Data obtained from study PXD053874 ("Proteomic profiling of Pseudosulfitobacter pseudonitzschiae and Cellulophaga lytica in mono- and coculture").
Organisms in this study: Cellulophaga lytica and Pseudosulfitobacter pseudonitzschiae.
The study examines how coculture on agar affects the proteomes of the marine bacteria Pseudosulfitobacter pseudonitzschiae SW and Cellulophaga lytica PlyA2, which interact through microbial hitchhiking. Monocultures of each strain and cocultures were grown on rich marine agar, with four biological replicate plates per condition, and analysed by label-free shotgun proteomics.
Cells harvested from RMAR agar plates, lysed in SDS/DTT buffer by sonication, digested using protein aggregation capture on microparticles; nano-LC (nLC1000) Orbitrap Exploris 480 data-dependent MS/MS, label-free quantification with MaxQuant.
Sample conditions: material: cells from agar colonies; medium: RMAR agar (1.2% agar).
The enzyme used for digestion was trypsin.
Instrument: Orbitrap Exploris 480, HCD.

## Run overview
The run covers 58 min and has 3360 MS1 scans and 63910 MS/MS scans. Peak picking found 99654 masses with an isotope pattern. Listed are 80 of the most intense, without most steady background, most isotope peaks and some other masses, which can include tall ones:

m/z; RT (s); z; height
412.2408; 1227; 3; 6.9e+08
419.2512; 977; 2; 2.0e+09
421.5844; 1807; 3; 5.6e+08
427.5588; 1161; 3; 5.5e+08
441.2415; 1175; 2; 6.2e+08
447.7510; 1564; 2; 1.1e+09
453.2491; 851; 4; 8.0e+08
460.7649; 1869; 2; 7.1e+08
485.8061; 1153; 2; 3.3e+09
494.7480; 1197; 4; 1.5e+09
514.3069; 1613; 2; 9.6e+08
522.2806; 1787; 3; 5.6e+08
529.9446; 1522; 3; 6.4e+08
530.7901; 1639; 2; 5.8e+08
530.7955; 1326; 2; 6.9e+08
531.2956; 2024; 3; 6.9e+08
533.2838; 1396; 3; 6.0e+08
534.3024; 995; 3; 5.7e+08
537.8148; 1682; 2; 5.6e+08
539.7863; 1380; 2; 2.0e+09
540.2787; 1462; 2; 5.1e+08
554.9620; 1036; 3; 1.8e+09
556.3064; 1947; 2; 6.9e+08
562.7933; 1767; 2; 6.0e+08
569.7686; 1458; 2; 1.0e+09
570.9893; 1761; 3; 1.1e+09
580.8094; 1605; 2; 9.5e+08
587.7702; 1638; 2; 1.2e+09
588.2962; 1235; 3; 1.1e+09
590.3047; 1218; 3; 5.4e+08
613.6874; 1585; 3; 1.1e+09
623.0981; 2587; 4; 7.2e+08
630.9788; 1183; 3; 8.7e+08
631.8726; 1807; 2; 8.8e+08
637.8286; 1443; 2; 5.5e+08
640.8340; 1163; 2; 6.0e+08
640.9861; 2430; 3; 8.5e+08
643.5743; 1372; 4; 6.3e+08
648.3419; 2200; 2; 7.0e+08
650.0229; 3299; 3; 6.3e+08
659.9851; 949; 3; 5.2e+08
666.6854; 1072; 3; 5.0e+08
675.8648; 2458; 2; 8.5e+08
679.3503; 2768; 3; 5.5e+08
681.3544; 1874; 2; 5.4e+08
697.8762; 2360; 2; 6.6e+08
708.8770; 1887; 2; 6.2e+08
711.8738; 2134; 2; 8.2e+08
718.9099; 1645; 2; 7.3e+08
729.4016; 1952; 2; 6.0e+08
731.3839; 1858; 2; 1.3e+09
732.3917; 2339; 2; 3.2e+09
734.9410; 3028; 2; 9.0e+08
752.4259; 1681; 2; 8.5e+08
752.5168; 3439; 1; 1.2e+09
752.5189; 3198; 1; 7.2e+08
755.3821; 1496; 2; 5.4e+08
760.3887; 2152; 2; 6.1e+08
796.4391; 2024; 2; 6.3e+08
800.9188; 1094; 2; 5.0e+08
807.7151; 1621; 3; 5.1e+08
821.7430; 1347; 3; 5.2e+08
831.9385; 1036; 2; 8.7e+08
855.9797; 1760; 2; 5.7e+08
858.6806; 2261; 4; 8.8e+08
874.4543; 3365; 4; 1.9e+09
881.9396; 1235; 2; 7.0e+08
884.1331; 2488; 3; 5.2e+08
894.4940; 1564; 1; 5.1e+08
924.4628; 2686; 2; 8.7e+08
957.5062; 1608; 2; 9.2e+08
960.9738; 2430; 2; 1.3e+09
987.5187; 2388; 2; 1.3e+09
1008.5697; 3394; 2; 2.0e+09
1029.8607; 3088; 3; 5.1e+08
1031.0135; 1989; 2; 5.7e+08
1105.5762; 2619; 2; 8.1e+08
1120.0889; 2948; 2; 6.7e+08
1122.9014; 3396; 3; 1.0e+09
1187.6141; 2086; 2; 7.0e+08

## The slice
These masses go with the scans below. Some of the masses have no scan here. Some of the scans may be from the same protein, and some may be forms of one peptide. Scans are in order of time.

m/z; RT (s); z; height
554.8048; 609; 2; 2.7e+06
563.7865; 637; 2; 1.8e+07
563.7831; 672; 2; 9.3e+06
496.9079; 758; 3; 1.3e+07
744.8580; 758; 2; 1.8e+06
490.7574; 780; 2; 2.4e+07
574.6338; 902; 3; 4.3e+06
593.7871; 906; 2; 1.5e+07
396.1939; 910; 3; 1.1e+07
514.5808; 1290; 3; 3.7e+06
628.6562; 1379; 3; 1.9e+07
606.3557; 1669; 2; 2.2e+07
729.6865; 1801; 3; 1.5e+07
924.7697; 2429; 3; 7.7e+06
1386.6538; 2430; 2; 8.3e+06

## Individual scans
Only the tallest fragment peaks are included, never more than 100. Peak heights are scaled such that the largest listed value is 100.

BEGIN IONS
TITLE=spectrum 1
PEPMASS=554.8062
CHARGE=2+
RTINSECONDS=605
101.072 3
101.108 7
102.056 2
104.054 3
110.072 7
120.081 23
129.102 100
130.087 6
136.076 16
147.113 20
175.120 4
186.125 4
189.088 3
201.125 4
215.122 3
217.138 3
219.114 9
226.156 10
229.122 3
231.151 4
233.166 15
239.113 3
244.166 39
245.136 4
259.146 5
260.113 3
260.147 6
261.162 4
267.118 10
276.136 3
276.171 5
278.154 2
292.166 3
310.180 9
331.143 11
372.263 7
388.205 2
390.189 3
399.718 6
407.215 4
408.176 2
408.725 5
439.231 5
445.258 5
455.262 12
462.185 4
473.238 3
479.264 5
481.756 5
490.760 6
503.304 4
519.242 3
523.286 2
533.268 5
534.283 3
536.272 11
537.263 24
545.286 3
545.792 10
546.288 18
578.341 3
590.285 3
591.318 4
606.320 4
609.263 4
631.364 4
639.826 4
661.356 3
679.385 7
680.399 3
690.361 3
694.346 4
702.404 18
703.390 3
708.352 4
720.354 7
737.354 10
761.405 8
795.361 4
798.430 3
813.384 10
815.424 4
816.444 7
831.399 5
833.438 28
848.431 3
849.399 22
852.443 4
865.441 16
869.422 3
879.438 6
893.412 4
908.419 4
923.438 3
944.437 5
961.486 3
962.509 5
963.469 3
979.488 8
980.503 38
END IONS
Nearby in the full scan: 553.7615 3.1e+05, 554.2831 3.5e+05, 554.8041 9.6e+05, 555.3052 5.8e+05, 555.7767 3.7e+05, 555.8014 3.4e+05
Peaks accounted for:
y_1 +K 147.113
y_2 +P 244.166
y_3 +K 372.263
y_4 +M 503.304
y_5 +Q 631.364
y_6 +A 702.404
y_7 +M 833.438
y_8 +F 980.503
y_8^2 490.760
b_2 +KF 276.171
b_3 +M 407.215
b_5 +AQ 606.320
b_6 +M 737.354
b_7 +K 865.441
b_8 +P 962.509
b_8^2 481.756
y_1-18 129.102
y_1-17 130.087
y_2-18 226.156
y_8-17 963.469
b_2-17 259.146
b_3-17 390.189
b_7-17 848.431
b_8-17^2 473.238
a_1 101.108
p-18^2 545.792
p-17^2 546.288
internal-MAQ 331.143
internal-QMK 388.205
internal-MAQM 462.185
immonium Q 101.072
immonium M 104.054
immonium F 120.081
Peptide call: KFMAQMKPK
Posterior probability: 99%
Other contenders: none
Source protein: Xaa-Pro aminopeptidase (Celly_1399, F0RHW2)

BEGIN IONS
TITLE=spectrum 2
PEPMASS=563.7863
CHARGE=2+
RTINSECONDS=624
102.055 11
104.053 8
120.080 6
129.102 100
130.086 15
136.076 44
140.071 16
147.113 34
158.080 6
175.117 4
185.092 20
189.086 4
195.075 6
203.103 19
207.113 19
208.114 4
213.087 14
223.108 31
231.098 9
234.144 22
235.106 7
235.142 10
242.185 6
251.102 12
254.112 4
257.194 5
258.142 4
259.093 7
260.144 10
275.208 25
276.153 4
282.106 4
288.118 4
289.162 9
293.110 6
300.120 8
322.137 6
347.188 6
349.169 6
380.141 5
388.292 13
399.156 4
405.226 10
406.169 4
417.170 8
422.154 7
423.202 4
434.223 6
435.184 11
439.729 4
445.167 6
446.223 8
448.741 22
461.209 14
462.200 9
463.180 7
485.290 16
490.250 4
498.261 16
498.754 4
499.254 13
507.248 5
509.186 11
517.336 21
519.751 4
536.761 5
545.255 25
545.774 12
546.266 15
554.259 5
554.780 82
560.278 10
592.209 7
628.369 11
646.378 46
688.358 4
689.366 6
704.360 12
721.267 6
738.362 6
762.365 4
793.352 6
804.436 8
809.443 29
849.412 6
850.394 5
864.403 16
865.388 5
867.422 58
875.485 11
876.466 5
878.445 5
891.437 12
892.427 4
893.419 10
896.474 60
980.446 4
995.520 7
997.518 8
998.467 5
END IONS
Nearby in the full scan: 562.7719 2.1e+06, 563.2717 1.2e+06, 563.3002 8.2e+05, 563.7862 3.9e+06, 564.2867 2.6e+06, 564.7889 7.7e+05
Peaks accounted for:
y_1 +K 147.113
y_2 +K 275.208
y_3 +I 388.292
y_4 +E 517.336
y_5 +E 646.378
y_6 +Y 809.443
y_6^2 405.226
y_7 +S 896.474
y_7^2 448.741
y_8 +T 997.518
b_2 +ET 231.098
y_1-18 129.102
y_1-17 130.086
y_5-18 628.369
b_2-18 213.087
b_3-18 300.120
b_4-18 463.180
b_6-18 721.267
a_1 102.055
a_2 203.103
p-18^2 554.780
internal-TS 189.086
internal-SY-28 223.108
internal-IK 242.185
internal-SY 251.102
internal-EE 259.093
internal-YEE 422.154
internal-SYEE 509.186
immonium Y 136.076
Peptide call: ETSYEEIKK
Posterior probability: 90%
Other contenders: none
Source protein: Glyceraldehyde-3-phosphate dehydrogenase (Celly_2598, F0R9S0)
Probably mixed in: MKYNQIDSK [z=2] - y_2 234.144, b_2 260.144, y_3 349.169, y_6 704.360, y_7 867.422, b_7 893.419, b_8 980.446, y_8 995.520

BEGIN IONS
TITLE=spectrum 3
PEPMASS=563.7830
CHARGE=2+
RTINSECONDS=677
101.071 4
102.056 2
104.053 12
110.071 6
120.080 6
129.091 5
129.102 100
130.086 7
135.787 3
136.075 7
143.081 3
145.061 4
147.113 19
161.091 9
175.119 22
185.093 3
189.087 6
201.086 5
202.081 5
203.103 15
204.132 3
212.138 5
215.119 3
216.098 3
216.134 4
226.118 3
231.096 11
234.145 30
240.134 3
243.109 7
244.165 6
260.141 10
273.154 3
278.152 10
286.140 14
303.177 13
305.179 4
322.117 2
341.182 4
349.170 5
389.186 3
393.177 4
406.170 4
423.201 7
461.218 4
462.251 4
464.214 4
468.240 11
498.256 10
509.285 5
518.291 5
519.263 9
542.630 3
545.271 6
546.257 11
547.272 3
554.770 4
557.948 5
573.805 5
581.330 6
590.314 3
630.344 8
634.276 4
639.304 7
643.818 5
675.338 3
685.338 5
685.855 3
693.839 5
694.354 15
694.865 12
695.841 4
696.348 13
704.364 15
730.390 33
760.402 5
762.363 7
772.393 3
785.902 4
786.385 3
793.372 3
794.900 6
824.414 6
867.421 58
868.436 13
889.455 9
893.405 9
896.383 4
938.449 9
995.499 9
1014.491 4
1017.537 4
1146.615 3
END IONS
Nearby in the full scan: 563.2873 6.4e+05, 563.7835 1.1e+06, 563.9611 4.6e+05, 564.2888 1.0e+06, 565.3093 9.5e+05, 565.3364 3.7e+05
Peaks accounted for:
y_1 +K 147.113
y_2 +S 234.145
y_3 +D 349.170
y_4 +I 462.251
y_5 +Q 590.314
y_6 +N 704.364
y_7 +Y 867.421
y_8 +K 995.499
y_8^2 498.256
b_2 +MK 260.141
b_3 +Y 423.201
b_7 893.405
y_1-18 129.102
y_1-17 130.086
y_2-18 216.134
b_3-17 406.170
p-18^2 554.770
immonium Q 101.071
immonium M 104.053
immonium Y 136.075
Peptide call: MKYNQIDSK
Posterior probability: 99%
Other contenders: none
Source protein: Xaa-Pro aminopeptidase (Celly_1399, F0RHW2)

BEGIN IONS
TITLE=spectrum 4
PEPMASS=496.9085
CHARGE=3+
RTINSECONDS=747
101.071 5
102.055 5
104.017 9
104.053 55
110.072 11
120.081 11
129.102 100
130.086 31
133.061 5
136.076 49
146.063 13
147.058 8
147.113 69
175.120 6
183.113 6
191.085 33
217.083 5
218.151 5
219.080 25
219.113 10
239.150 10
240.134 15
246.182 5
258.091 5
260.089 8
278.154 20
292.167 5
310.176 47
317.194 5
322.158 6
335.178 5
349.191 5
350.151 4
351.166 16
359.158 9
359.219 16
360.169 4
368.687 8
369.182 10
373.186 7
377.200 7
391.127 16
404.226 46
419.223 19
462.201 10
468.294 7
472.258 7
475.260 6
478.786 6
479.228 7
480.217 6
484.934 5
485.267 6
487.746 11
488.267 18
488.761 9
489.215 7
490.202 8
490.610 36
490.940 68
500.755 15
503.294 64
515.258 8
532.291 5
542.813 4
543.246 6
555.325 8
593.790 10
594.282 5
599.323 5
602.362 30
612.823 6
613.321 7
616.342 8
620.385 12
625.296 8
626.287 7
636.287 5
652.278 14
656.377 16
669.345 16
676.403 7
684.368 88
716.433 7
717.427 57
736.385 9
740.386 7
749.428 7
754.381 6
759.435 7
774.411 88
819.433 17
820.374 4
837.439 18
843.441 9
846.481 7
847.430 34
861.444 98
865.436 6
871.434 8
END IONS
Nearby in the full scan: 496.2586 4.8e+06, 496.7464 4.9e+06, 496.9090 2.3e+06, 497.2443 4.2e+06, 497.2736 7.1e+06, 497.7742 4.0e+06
Peaks accounted for:
y_1 +K 147.113
y_2 +A 218.151
y_4 +QW 532.291
y_5 +H 669.345
y_5^2 335.178
y_6 +A 740.386
y_7 +P 837.439
y_7^2 419.223
y_8^2 +Y 500.755
y_10^2 +AD 593.790
b_4 489.215
b_5 +Y 652.278
b_7 +PA 820.374
b_9^2 +HQ 543.246
b_10^2 +W 636.287
y_1-18 129.102
y_1-17 130.086
y_4-17 515.258
a_1 147.058
immonium Q 101.071
immonium H 110.072
immonium Y 136.076
Peptide call: C[+71.0371]KADYPAHQWAK
Posterior probability: 90%
Other contenders: none
Source protein: Xaa-Pro aminopeptidase (Celly_1399, F0RHW2)
Probably mixed in: MSGDVVSAAR [z=2] - y_1 175.120, b_2 219.080, y_3 317.194, b_4 391.127, y_4 404.226, b_5 490.202, y_5 503.294, y_6 602.362, y_8 774.411, y_9 861.444

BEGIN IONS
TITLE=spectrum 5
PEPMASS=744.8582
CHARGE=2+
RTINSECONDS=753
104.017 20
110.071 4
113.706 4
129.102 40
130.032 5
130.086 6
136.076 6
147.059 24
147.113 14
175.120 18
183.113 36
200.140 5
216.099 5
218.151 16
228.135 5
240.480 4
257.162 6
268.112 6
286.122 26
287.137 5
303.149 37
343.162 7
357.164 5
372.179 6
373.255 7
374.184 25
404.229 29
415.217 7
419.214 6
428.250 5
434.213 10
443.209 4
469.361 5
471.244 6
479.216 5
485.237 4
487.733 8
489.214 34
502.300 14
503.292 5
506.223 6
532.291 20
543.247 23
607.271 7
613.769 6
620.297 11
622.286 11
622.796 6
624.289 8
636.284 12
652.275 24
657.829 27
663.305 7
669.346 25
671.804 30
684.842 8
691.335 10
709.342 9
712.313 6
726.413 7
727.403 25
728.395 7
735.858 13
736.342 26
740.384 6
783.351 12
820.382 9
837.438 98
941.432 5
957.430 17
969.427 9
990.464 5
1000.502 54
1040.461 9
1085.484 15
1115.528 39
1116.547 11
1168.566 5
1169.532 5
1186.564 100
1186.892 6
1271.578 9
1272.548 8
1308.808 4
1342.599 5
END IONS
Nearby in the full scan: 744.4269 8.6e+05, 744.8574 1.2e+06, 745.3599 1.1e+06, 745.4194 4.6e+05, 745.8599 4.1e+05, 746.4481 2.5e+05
Same neutral mass as scan 4, in a different charge state and at about the same time. Shared peaks include that scan's b_9^2, b_10^2, y_1, y_2, y_4, y_5, y_6 and y_7.
Peaks accounted for:
y_1 +K 147.113
y_2 +A 218.151
y_3 +W 404.229
y_4 +Q 532.291
y_5 +H 669.346
y_6 +A 740.384
y_7 +P 837.438
y_8 +Y 1000.502
y_9 +D 1115.528
y_10 +A 1186.564
y_11^2 +K 657.829
b_2 +C[+71.0371]K 303.149
b_3 +A 374.184
b_4 +D 489.214
b_5 +Y 652.275
b_8 +PAH 957.430
b_8^2 479.216
b_9 +Q 1085.484
b_9^2 543.247
b_10^2 +W 636.284
b_11 +A 1342.599
b_11^2 671.804
y_1-18 129.102
y_1-17 130.086
y_2-18 200.140
y_10-18 1168.566
y_10-17 1169.532
b_2-17 286.122
b_3-17 357.164
a_1 147.059
p-18^2 735.858
p-17^2 736.342
internal-PAHQ 434.213
internal-PAHQW 620.297
internal-PAHQWA 691.335
immonium H 110.071
immonium Y 136.076
Peptide call: C[+71.0371]KADYPAHQWAK
Posterior probability: 90%
Other contenders: none
Source protein: Xaa-Pro aminopeptidase (Celly_1399, F0RHW2)

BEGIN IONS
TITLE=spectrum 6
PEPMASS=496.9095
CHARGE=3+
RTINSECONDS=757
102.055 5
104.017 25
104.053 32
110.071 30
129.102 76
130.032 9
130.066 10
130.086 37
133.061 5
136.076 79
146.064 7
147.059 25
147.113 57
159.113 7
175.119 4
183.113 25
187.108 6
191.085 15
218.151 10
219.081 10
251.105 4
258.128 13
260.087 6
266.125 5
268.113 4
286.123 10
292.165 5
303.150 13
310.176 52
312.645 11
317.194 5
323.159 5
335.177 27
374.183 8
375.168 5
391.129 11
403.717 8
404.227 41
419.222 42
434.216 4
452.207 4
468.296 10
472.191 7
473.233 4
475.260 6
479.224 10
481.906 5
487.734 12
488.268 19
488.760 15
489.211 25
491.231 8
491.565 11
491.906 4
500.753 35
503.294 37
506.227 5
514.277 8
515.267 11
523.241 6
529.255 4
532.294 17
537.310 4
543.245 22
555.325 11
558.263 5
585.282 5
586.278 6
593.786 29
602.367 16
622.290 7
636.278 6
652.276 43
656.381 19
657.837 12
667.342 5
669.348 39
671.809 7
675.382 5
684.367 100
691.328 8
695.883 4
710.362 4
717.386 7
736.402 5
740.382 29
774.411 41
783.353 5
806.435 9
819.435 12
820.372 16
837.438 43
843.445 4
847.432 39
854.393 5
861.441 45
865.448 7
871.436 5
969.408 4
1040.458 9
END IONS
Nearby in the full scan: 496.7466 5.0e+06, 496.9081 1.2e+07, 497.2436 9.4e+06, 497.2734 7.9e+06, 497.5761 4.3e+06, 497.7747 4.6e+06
Same precursor as scan 4 and at about the same time. The peaks in common include that scan's y_4, y_5, y_5^2, y_6, y_7, y_7^2, y_8^2 and y_10^2.
Peaks accounted for:
y_1 +K 147.113
y_2 +A 218.151
y_3 +W 404.227
y_4 +Q 532.294
y_5 +H 669.348
y_5^2 335.177
y_6 +A 740.382
y_7 +P 837.438
y_7^2 419.222
y_8^2 +Y 500.753
y_9^2 +D 558.263
y_10^2 +A 593.786
y_11^2 +K 657.837
b_2 +C[+71.0371]K 303.150
b_3 +A 374.183
b_4 +D 489.211
b_5 +Y 652.276
b_6^2 +P 375.168
b_7 +A 820.372
b_8^2 +H 479.224
b_9^2 +Q 543.245
b_10^2 +W 636.278
b_11^2 +A 671.809
y_1-18 129.102
y_1-17 130.086
y_4-18 514.277
y_4-17 515.267
y_10-17^2 585.282
b_2-17 286.123
b_4-17 472.191
a_1 147.059
p-17^3 491.231
internal-HQ 266.125
internal-PAHQ 434.216
internal-HQW 452.207
internal-AHQW 523.241
internal-PAHQWA 691.328
immonium H 110.071
immonium Y 136.076
p-17^3 isotope 491.565
Peptide call: C[+71.0371]KADYPAHQWAK
Posterior probability: 90%
Other contenders: none
Source protein: Xaa-Pro aminopeptidase (Celly_1399, F0RHW2)
Probably mixed in: MSGDVVSAAR [z=2] - y_1 175.119, b_2 219.081, y_3 317.194, b_4 391.129, y_5 503.294, y_7 717.386, y_8 774.411, y_9 861.441

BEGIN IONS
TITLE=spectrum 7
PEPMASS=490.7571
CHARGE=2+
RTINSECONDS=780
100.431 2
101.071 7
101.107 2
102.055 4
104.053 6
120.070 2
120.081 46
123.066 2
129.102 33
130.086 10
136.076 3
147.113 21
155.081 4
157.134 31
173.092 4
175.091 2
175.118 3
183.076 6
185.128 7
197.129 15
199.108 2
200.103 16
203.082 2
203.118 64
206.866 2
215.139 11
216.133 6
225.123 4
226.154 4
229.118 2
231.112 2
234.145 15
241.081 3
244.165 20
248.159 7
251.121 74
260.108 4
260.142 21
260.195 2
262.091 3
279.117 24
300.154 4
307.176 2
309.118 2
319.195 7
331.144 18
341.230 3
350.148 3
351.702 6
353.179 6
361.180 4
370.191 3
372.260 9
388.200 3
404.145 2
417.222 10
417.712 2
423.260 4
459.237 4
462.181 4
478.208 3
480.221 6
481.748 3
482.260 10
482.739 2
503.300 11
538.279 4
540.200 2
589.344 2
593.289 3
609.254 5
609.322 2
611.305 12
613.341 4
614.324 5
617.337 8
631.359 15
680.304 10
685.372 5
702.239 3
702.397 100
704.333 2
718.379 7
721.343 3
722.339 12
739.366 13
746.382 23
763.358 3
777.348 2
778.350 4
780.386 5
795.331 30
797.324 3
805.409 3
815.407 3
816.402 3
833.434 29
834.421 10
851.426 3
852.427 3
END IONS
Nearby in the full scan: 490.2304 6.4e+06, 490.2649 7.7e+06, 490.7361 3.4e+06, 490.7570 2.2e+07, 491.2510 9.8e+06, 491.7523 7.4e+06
Relative to scan 1, this peptide measures about 128.10 Da lighter. The peaks in common include scan 1's y_1, y_2, y_3, y_4, y_5, y_6 and y_7. Shifted by that mass: that scan's b_3 to 279.117 (b_2 here), b_6 to 609.254 (b_5 here).
Peaks accounted for:
y_1 +K 147.113
y_2 +P 244.165
y_3 +K 372.260
y_4 +M 503.300
y_5 +Q 631.359
y_6 +A 702.397
y_6^2 351.702
y_7 +M 833.434
y_7^2 417.222
b_2 +FM 279.117
b_4 +AQ 478.208
b_5 +M 609.254
y_1-18 129.102
y_1-17 130.086
y_2-18 226.154
y_6-17 685.372
a_2 251.121
p-18^2 481.748
internal-AQ 200.103
internal-QM 260.108
internal-MK 260.142
internal-MAQ 331.144
internal-QMK 388.200
internal-AQMK 459.237
internal-MAQM 462.181
immonium Q 101.071
immonium K 101.107
immonium M 104.053
immonium F 120.081
Peptide call: FMAQMKPK
Posterior probability: 99%
Other contenders: none
Source protein: Xaa-Pro aminopeptidase (Celly_1399, F0RHW2)
Probably mixed in: AIDAEMSSR [z=2] - y_1 175.118, b_2 185.128, b_3 300.154, y_4 480.221, y_6 680.304, y_7 795.331

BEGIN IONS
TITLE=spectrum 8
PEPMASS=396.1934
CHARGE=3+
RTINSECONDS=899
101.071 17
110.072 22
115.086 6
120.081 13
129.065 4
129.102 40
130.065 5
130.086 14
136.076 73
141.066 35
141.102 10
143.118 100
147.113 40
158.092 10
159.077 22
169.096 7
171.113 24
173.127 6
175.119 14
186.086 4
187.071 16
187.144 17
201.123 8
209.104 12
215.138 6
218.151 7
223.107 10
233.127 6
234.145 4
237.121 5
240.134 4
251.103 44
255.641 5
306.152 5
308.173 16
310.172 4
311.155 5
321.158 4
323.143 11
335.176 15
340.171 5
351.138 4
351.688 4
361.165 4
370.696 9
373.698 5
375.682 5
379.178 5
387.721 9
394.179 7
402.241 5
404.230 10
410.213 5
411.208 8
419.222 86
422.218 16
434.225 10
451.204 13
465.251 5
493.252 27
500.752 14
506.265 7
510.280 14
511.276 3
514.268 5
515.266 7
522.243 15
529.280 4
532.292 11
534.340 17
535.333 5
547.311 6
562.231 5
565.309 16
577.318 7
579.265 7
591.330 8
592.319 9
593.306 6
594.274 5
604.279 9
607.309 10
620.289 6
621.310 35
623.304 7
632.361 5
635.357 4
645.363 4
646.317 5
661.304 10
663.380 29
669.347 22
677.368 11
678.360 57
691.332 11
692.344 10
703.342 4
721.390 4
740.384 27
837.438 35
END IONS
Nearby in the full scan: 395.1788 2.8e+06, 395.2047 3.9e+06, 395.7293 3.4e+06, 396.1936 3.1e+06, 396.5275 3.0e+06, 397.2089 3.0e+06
Relative to scan 5, the neutral mass is about 302.14 Da lighter. Shared peaks include that scan's y_1, y_2, y_3, y_4, y_5, y_6 and y_7. Moved by the same mass: scan 5's b_4 to 187.071 (b_2 here).
Peaks accounted for:
y_1 +K 147.113
y_2 +A 218.151
y_3 +W 404.230
y_4 +Q 532.292
y_5 +H 669.347
y_5^2 335.176
y_6 +A 740.384
y_6^2 370.696
y_7 +P 837.438
y_7^2 419.222
y_8^2 +Y 500.752
b_2 +AD 187.071
y_1-18 129.102
y_1-17 130.086
y_2-17 201.123
y_4-17 515.266
a_2 159.077
internal-PAHQWA 691.332
immonium Q 101.071
immonium H 110.072
immonium Y 136.076
Peptide call: ADYPAHQWAK
Posterior probability: 99%
Other contenders: none
Source protein: Xaa-Pro aminopeptidase (Celly_1399, F0RHW2)

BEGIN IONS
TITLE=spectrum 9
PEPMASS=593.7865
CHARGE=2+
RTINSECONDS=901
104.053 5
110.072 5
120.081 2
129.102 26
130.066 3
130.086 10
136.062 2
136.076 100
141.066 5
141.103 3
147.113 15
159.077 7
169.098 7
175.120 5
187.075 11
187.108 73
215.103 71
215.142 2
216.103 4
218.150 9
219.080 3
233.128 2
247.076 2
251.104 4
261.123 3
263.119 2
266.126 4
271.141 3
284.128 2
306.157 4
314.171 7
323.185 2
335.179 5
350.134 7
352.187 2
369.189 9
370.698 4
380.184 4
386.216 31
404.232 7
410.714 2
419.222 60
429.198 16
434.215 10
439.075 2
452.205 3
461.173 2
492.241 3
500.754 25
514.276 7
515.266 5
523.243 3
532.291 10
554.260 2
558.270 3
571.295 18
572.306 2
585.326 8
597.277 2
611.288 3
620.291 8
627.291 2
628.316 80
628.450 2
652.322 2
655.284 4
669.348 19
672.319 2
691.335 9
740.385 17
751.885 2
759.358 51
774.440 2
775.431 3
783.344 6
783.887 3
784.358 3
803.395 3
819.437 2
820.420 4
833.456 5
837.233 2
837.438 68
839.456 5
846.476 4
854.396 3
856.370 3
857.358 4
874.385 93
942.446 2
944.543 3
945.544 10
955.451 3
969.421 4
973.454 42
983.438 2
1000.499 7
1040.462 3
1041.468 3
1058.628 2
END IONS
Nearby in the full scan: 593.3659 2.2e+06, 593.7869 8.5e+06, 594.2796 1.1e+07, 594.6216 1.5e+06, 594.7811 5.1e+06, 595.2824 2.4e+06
The same neutral mass as scan 8, in a different charge state and at about the same time. Recurring here: scan 8's y_4, y_5, y_5^2, y_6, y_6^2, y_7, y_7^2 and y_8^2.
Peaks accounted for:
y_1 +K 147.113
y_2 +A 218.150
y_3 +W 404.232
y_4 +Q 532.291
y_5 +H 669.348
y_5^2 335.179
y_6 +A 740.385
y_6^2 370.698
y_7 +P 837.438
y_7^2 419.222
y_8 +Y 1000.499
y_8^2 500.754
y_9^2 +D 558.270
b_2 +AD 187.075
b_3 +Y 350.134
b_6 +PAH 655.284
b_7 +Q 783.344
b_8 +W 969.421
b_9 +A 1040.462
y_1-18 129.102
y_1-17 130.086
y_4-17 515.266
y_5-17 652.322
y_7-17 820.420
y_7-17^2 410.714
y_8-17^2 492.241
a_2 159.077
a_6 627.291
internal-PAH 306.157
internal-PAHQ 434.215
internal-HQW 452.205
internal-AHQW 523.243
internal-PAHQW 620.291
internal-PAHQWA 691.335
immonium H 110.072
immonium Y 136.076
b_9 isotope 1041.468
Peptide call: ADYPAHQWAK
Posterior probability: 99%
Other contenders: none
Source protein: Xaa-Pro aminopeptidase (Celly_1399, F0RHW2)
Probably mixed in: DVVDMGGQPNR [z=2] - y_1 175.120, b_2 215.103, b_3 314.171, y_3 386.216, b_4 429.198, y_4 514.276, y_5 571.295, y_6 628.316, y_7 759.358, y_8 874.385, y_9 973.454

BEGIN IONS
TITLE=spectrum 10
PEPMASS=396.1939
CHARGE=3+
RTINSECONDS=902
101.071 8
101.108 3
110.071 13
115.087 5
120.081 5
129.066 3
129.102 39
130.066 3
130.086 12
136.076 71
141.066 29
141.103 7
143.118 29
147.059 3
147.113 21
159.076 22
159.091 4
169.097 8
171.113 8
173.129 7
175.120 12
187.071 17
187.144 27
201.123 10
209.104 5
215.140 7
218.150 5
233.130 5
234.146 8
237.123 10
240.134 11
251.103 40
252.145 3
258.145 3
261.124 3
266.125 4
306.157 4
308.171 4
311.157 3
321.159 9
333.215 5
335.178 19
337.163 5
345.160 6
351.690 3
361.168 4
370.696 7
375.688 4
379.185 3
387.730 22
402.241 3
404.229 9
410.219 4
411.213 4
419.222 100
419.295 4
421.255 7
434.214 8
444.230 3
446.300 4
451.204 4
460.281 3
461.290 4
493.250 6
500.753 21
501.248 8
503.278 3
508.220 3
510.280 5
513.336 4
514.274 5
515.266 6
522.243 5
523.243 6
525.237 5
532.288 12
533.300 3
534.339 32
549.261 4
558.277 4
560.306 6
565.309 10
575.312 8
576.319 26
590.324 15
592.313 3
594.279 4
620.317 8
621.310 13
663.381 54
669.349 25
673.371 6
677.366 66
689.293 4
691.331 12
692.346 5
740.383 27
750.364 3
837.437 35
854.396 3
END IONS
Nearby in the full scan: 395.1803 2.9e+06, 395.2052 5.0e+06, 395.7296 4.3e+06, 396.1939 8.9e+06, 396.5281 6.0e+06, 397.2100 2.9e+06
Same neutral mass as scan 9, at another charge and at about the same time. The peaks in common include that scan's y_4, y_5, y_5^2, y_6, y_6^2, y_7, y_7^2 and y_8^2.
Peaks accounted for:
y_1 +K 147.113
y_2 +A 218.150
y_3 +W 404.229
y_4 +Q 532.288
y_5 +H 669.349
y_5^2 335.178
y_6 +A 740.383
y_6^2 370.696
y_7 +P 837.437
y_7^2 419.222
y_8^2 +Y 500.753
b_2 +AD 187.071
y_1-18 129.102
y_1-17 130.086
y_2-17 201.123
y_4-18 514.274
y_4-17 515.266
y_9-18^2 549.261
a_2 159.076
internal-PAH 306.157
internal-AHQ 337.163
internal-PAHQ 434.214
internal-AHQW 523.243
internal-PAHQWA 691.331
immonium Q 101.071
immonium K 101.108
immonium H 110.071
immonium Y 136.076
immonium W 159.091
Peptide call: ADYPAHQWAK
Posterior probability: 99%
Other contenders: none
Source protein: Xaa-Pro aminopeptidase (Celly_1399, F0RHW2)

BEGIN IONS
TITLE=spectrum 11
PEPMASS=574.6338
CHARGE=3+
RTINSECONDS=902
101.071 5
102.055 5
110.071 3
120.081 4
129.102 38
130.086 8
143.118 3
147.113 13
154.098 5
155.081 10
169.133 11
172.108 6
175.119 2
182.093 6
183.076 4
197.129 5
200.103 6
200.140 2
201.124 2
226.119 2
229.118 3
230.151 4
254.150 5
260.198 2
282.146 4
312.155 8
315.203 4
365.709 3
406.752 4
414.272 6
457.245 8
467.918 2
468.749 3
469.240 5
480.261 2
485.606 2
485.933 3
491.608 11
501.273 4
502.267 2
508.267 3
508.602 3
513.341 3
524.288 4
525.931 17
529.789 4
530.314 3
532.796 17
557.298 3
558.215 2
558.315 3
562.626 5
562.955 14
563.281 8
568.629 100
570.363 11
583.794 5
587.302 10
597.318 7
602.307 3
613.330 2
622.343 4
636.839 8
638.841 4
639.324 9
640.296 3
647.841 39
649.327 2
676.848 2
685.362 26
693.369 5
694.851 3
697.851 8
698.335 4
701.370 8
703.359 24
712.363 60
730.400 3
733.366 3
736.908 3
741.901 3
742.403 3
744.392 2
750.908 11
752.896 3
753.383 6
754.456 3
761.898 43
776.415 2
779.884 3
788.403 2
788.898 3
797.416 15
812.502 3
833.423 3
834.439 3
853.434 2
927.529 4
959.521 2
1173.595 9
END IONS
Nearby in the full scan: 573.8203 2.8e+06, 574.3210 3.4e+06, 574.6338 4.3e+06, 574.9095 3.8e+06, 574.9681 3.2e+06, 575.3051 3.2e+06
Peaks accounted for:
y_1 +K 147.113
y_2 +I 260.198
y_8^2 532.796
y_9^2 +E 597.318
y_10^2 +T 647.841
y_11^2 +E 712.363
y_12^2 +V 761.898
y_12^3 508.267
y_13^2 +A 797.416
b_2 +QA 200.103
y_1-18 129.102
y_1-17 130.086
y_8-17^2 524.288
y_10-18^2 638.841
y_10-17^2 639.324
y_11-18^2 703.359
y_12-18^2 752.896
y_12-17^2 753.383
y_13-17^2 788.898
b_2-18 182.093
b_2-17 183.076
b_3-17 282.146
b_6-18 640.296
b_13-17^2 779.884
a_1 101.071
a_2 172.108
p-18^3 568.629
internal-VE-28 201.124
internal-VE 229.118
immonium E 102.055
immonium F 120.081
y_12^3 isotope 508.602
Peptide call: QAVETETREDRFIK
Posterior probability: 99%
Other contenders: none
Source protein: Xaa-Pro aminopeptidase (Celly_1399, F0RHW2)

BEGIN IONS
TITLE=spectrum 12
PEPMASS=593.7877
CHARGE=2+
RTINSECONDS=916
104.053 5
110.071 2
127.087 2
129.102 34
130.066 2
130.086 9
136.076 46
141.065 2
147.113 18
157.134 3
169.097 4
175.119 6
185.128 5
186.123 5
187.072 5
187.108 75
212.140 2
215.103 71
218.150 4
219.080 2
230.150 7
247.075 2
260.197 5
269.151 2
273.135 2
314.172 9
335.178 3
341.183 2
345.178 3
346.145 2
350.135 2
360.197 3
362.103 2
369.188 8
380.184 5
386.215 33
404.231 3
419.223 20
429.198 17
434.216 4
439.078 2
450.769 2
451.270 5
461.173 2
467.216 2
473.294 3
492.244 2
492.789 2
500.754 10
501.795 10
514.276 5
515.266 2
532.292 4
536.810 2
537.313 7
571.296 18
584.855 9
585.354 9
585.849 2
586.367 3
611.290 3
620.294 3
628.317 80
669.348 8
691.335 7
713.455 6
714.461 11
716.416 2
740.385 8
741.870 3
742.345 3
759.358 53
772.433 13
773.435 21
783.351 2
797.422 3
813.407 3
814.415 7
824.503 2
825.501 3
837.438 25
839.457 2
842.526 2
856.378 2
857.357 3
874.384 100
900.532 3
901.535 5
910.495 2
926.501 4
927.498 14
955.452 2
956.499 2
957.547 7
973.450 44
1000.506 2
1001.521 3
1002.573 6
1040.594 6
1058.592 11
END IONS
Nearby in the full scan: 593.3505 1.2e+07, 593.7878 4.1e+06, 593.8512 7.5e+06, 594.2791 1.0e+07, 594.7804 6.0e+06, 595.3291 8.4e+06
Same neutral mass as scan 10, at another charge and at about the same time. The peaks in common include scan 10's y_3, y_4, y_5, y_5^2, y_6, y_7, y_7^2 and y_8^2.
Peaks accounted for:
y_1 +K 147.113
y_2 +A 218.150
y_3 +W 404.231
y_4 +Q 532.292
y_5 +H 669.348
y_5^2 335.178
y_6 +A 740.385
y_7 +P 837.438
y_7^2 419.223
y_8 +Y 1000.506
y_8^2 500.754
b_2 +AD 187.072
b_3 +Y 350.135
b_7 783.351
y_1-18 129.102
y_1-17 130.086
y_4-17 515.266
y_8-17^2 492.244
immonium H 110.071
immonium Y 136.076
Peptide call: ADYPAHQWAK
Posterior probability: 99%
Other contenders: none
Source protein: Xaa-Pro aminopeptidase (Celly_1399, F0RHW2)
Probably mixed in: DVVDMGGQPNR [z=2] - y_1 175.119, b_2 215.103, b_3 314.172, y_3 386.215, b_4 429.198, y_4 514.276, y_5 571.296, y_6 628.317, y_7 759.358, y_8 874.384, y_9 973.450

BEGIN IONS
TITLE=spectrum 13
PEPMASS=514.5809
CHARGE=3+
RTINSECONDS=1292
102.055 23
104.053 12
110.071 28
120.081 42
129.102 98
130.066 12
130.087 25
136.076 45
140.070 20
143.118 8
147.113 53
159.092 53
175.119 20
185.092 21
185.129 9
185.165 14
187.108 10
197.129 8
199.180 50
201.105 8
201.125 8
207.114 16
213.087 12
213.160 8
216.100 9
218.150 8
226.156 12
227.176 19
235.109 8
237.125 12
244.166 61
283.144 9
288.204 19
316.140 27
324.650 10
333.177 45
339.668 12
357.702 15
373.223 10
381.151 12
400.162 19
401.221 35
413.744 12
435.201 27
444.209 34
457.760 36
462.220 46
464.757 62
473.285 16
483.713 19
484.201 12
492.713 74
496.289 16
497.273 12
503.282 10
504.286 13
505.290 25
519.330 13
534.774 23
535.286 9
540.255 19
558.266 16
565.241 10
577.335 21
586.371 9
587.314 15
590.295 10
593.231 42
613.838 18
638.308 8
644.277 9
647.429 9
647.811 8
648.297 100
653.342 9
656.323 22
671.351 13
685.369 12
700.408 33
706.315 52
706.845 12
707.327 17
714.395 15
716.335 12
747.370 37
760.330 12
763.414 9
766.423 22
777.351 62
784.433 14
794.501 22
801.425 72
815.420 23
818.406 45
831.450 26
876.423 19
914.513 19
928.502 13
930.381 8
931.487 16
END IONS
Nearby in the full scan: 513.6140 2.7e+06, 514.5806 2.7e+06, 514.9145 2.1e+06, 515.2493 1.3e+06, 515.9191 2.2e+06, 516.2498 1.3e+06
Peaks accounted for:
y_1 +K 147.113
y_3 +GE 333.177
y_4 +E 462.220
y_5 +W 648.297
y_5^2 324.650
y_6 +V 747.370
y_7 +A 818.406
y_8 +I 931.487
y_9^2 +H 534.774
y_11^2 +NE 656.323
y_12^2 +T 706.845
y_1-18 129.102
y_1-17 130.087
y_2-17^2 130.066
y_4-18 444.209
y_5-17^2 316.140
y_10-18^2 590.295
y_11-17^2 647.811
b_2-18 213.087
b_5-18 593.231
b_6-18 706.315
b_7-18 777.351
b_8-18 876.423
a_1 102.055
internal-NEH 381.151
immonium H 110.071
immonium W 159.092
Peptide call: ETNEHIAVWEGEK
Posterior probability: 99%
Other contenders: none
Source protein: Xaa-Pro aminopeptidase (Celly_1399, F0RHW2)

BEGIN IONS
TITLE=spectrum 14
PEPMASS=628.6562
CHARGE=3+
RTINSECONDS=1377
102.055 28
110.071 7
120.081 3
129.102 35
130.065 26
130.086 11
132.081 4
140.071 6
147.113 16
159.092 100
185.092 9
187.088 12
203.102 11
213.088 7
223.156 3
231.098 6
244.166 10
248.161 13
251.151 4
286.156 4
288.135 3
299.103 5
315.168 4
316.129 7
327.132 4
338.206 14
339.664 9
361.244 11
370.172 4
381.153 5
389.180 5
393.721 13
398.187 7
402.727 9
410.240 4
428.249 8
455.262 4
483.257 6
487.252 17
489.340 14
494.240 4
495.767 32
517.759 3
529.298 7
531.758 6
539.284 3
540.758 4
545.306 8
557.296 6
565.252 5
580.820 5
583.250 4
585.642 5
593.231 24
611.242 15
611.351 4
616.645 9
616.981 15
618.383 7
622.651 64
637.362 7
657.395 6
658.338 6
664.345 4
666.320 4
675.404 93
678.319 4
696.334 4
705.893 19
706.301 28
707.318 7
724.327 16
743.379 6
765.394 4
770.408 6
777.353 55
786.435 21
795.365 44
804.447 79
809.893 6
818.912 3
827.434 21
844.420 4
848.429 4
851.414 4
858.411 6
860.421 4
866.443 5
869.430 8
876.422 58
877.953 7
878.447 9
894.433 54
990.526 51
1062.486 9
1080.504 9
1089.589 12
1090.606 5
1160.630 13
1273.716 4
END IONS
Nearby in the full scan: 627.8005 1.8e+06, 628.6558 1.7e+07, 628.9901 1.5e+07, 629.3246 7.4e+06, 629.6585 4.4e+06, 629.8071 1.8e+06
Against scan 13, the neutral mass is about 342.23 Da heavier. Shared peaks include scan 13's y_1. Moved by the same mass, divided by the ion's charge: scan 13's y_3 to 675.404 (y_6 here), y_4 to 804.447 (y_7 here), y_5 to 990.526 (y_8 here), y_5^2 to 495.767 (y_8^2 here), y_6 to 1089.589 (y_9 here).
Peaks accounted for:
y_1 +K 147.113
y_2 +T 248.161
y_3 +L 361.244
y_4 +K 489.340
y_5 +E 618.383
y_6 +G 675.404
y_6^2 338.206
y_7 +E 804.447
y_7^2 402.727
y_8 +W 990.526
y_8^2 495.767
y_9 +V 1089.589
y_9^2 545.306
y_10 +A 1160.630
y_10^2 580.820
y_11 +I 1273.716
y_11^2 637.362
y_12^2 +H 705.893
y_13^2 +E 770.408
y_14^2 +N 827.434
y_15^2 +T 877.953
y_15^3 585.642
b_2 +ET 231.098
b_5 +NEH 611.242
b_6 +I 724.327
b_7 +A 795.365
b_7^2 398.187
b_8 +V 894.433
b_9 +W 1080.504
b_9^2 540.758
b_15^2 869.430
y_1-18 129.102
y_1-17 130.086
y_6-18 657.395
y_7-18 786.435
y_7-18^2 393.721
y_8-17^2 487.252
b_2-18 213.088
b_3-18 327.132
b_5-18 593.231
b_7-18 777.353
b_7-18^2 389.180
b_8-18 876.422
b_9-18^2 531.758
b_14-18^2 809.893
b_15-18^2 860.421
a_1 102.055
a_2 203.102
a_5 583.250
a_6 696.334
a_8 866.443
p-18^3 622.651
internal-HI-28 223.156
internal-HI 251.151
internal-VW 286.156
internal-WE-28 288.135
internal-GEK 315.168
internal-WE 316.129
internal-NEH 381.153
internal-GEKL 428.249
immonium H 110.071
immonium W 159.092
Peptide call: ETNEHIAVWEGEKLTK
Posterior probability: 99%
Other contenders: none
Source protein: Xaa-Pro aminopeptidase (Celly_1399, F0RHW2)

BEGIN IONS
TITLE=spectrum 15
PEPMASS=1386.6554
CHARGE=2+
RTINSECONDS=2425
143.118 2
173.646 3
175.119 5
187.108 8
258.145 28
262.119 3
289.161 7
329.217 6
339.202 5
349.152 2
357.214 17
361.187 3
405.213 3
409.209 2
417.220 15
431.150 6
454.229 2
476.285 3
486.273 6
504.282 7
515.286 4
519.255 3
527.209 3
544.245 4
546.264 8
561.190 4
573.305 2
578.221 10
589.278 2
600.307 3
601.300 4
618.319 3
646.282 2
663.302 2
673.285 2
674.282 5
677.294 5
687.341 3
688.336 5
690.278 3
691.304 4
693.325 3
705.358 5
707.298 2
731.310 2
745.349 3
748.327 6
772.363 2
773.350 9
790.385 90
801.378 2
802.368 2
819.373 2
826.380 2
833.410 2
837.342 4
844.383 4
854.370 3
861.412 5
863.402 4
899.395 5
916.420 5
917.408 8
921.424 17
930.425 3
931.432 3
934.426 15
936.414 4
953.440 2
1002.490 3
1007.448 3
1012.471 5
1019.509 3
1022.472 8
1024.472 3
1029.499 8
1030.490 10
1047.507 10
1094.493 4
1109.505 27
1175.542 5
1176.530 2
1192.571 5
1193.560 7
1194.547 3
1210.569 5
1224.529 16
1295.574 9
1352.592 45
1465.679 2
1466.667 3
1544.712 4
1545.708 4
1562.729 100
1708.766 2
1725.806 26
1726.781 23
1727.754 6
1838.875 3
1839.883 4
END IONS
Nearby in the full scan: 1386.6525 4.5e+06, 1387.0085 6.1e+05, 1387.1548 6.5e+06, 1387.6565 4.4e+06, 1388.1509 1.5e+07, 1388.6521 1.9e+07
Peaks accounted for:
y_1 +R 175.119
y_2 +N 289.161
y_3 +Q 417.220
y_4 +E 546.264
y_5 +F 693.325
y_6 +P 790.385
y_7 +M 921.424
y_8 +T 1022.472
y_9 +S 1109.505
y_10 +D 1224.529
y_11 +A 1295.574
y_12 +G 1352.592
y_13 +I 1465.679
y_14 +P 1562.729
y_15 +Y 1725.806
y_15^2 863.402
y_16 +I 1838.875
b_2 +SV 187.108
b_3 +A 258.145
b_4 +V 357.214
b_5 +F 504.282
b_6 +N 618.319
b_7 +S 705.358
b_9 +ND 934.426
b_10 +I 1047.507
b_11 +Y 1210.569
y_14-18 1544.712
y_14-17 1545.708
y_15-17 1708.766
b_4-18 339.202
b_5-18 486.273
b_6-17 601.300
b_7-18 687.341
b_7-17 688.336
b_8-17 802.368
b_9-18 916.420
b_9-17 917.408
b_10-18 1029.499
b_10-17 1030.490
b_11-18 1192.571
a_4 329.217
a_5 476.285
a_10 1019.509
internal-FN 262.119
internal-FNS 349.152
internal-VFN 361.187
internal-NSND 431.150
internal-PIGAD 454.229
y_16 isotope 1839.883
Peptide call: SVAVFNSNDIYPIGADSTMPFEQNR
Posterior probability: 99%
Other contenders: none
Source protein: Xaa-Pro aminopeptidase (Celly_1399, F0RHW2)

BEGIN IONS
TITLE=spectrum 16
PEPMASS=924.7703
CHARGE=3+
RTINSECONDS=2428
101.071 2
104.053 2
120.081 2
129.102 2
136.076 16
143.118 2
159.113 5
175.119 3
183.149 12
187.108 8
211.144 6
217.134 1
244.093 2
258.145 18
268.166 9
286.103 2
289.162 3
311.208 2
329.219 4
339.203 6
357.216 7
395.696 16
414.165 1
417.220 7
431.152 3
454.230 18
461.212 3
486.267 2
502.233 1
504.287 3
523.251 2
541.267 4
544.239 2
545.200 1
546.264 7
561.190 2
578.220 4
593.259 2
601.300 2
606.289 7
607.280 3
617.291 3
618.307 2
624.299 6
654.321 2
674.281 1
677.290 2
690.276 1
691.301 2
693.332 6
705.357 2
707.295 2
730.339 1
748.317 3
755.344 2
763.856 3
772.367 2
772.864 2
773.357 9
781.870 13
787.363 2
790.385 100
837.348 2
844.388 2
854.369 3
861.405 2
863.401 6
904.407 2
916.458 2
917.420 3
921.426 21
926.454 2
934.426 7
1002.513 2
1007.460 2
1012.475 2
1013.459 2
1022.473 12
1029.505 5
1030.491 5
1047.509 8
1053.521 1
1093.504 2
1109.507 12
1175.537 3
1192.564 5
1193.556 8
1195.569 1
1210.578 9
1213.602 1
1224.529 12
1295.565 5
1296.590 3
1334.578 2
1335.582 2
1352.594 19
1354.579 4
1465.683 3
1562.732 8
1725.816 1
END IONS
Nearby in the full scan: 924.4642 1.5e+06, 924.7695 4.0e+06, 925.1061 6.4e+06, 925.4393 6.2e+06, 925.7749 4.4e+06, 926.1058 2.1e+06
The same neutral mass as scan 15, in a different charge state and at about the same time. Recurring here: scan 15's y_8, y_9, y_10, y_11, y_12, y_13, y_14 and y_15^2.
Peaks accounted for:
y_1 +R 175.119
y_2 +N 289.162
y_3 +Q 417.220
y_4 +E 546.264
y_5 +F 693.332
y_6 +P 790.385
y_6^2 395.696
y_7 +M 921.426
y_7^2 461.212
y_8 +T 1022.473
y_9 +S 1109.507
y_10 +D 1224.529
y_11 +A 1295.565
y_12 +G 1352.594
y_13 +I 1465.683
y_14 +P 1562.732
y_14^2 781.870
y_15^2 +Y 863.401
b_2 +SV 187.108
b_3 +A 258.145
b_4 +V 357.216
b_5 +F 504.287
b_7 +NS 705.357
b_9 +ND 934.426
b_10 +I 1047.509
b_11 +Y 1210.578
y_6-18 772.367
y_6-17 773.357
y_7-17 904.407
y_12-18 1334.578
y_14-18^2 772.864
b_4-18 339.203
b_5-18 486.267
b_6-17 601.300
b_10-18 1029.505
b_10-17 1030.491
b_11-18 1192.564
b_11-17 1193.556
a_2 159.113
a_4 329.219
internal-PI-28 183.149
internal-PI 211.144
internal-GAD 244.093
internal-PIG 268.166
internal-NSND 431.152
internal-PIGAD 454.230
internal-PFEQ 502.233
immonium Q 101.071
immonium M 104.053
immonium F 120.081
immonium Y 136.076
y_12-18 isotope 1335.582
Peptide call: SVAVFNSNDIYPIGADSTMPFEQNR
Posterior probability: 99%
Other contenders: none
Source protein: Xaa-Pro aminopeptidase (Celly_1399, F0RHW2)

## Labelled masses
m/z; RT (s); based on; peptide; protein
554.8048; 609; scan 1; KFMAQMKPK; Xaa-Pro aminopeptidase (F0RHW2)
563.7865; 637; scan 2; ETSYEEIKK; Glyceraldehyde-3-phosphate dehydrogenase (F0R9S0)
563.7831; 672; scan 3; MKYNQIDSK; Xaa-Pro aminopeptidase (F0RHW2)
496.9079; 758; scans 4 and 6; C[+71.0371]KADYPAHQWAK; Xaa-Pro aminopeptidase (F0RHW2)
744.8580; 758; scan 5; C[+71.0371]KADYPAHQWAK; Xaa-Pro aminopeptidase (F0RHW2)
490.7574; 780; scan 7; FMAQMKPK; Xaa-Pro aminopeptidase (F0RHW2)
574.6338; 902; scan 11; QAVETETREDRFIK; Xaa-Pro aminopeptidase (F0RHW2)
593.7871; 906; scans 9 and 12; ADYPAHQWAK; Xaa-Pro aminopeptidase (F0RHW2)
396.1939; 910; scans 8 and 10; ADYPAHQWAK; Xaa-Pro aminopeptidase (F0RHW2)
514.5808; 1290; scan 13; ETNEHIAVWEGEK; Xaa-Pro aminopeptidase (F0RHW2)
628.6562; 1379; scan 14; ETNEHIAVWEGEKLTK; Xaa-Pro aminopeptidase (F0RHW2)
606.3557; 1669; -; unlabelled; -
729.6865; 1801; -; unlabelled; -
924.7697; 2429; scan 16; SVAVFNSNDIYPIGADSTMPFEQNR; Xaa-Pro aminopeptidase (F0RHW2)
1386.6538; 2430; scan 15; SVAVFNSNDIYPIGADSTMPFEQNR; Xaa-Pro aminopeptidase (F0RHW2)

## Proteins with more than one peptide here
- Scans 1, 3, 4, 5, 6, 7, 8, 9, 10, 11, 12, 13, 14, 15 and 16: 9 peptides of Xaa-Pro aminopeptidase (Celly_1399, F0RHW2). These scans cover residues 1-9, 17-50, 84-99, 141-154 and 156-167 of its 431 residues.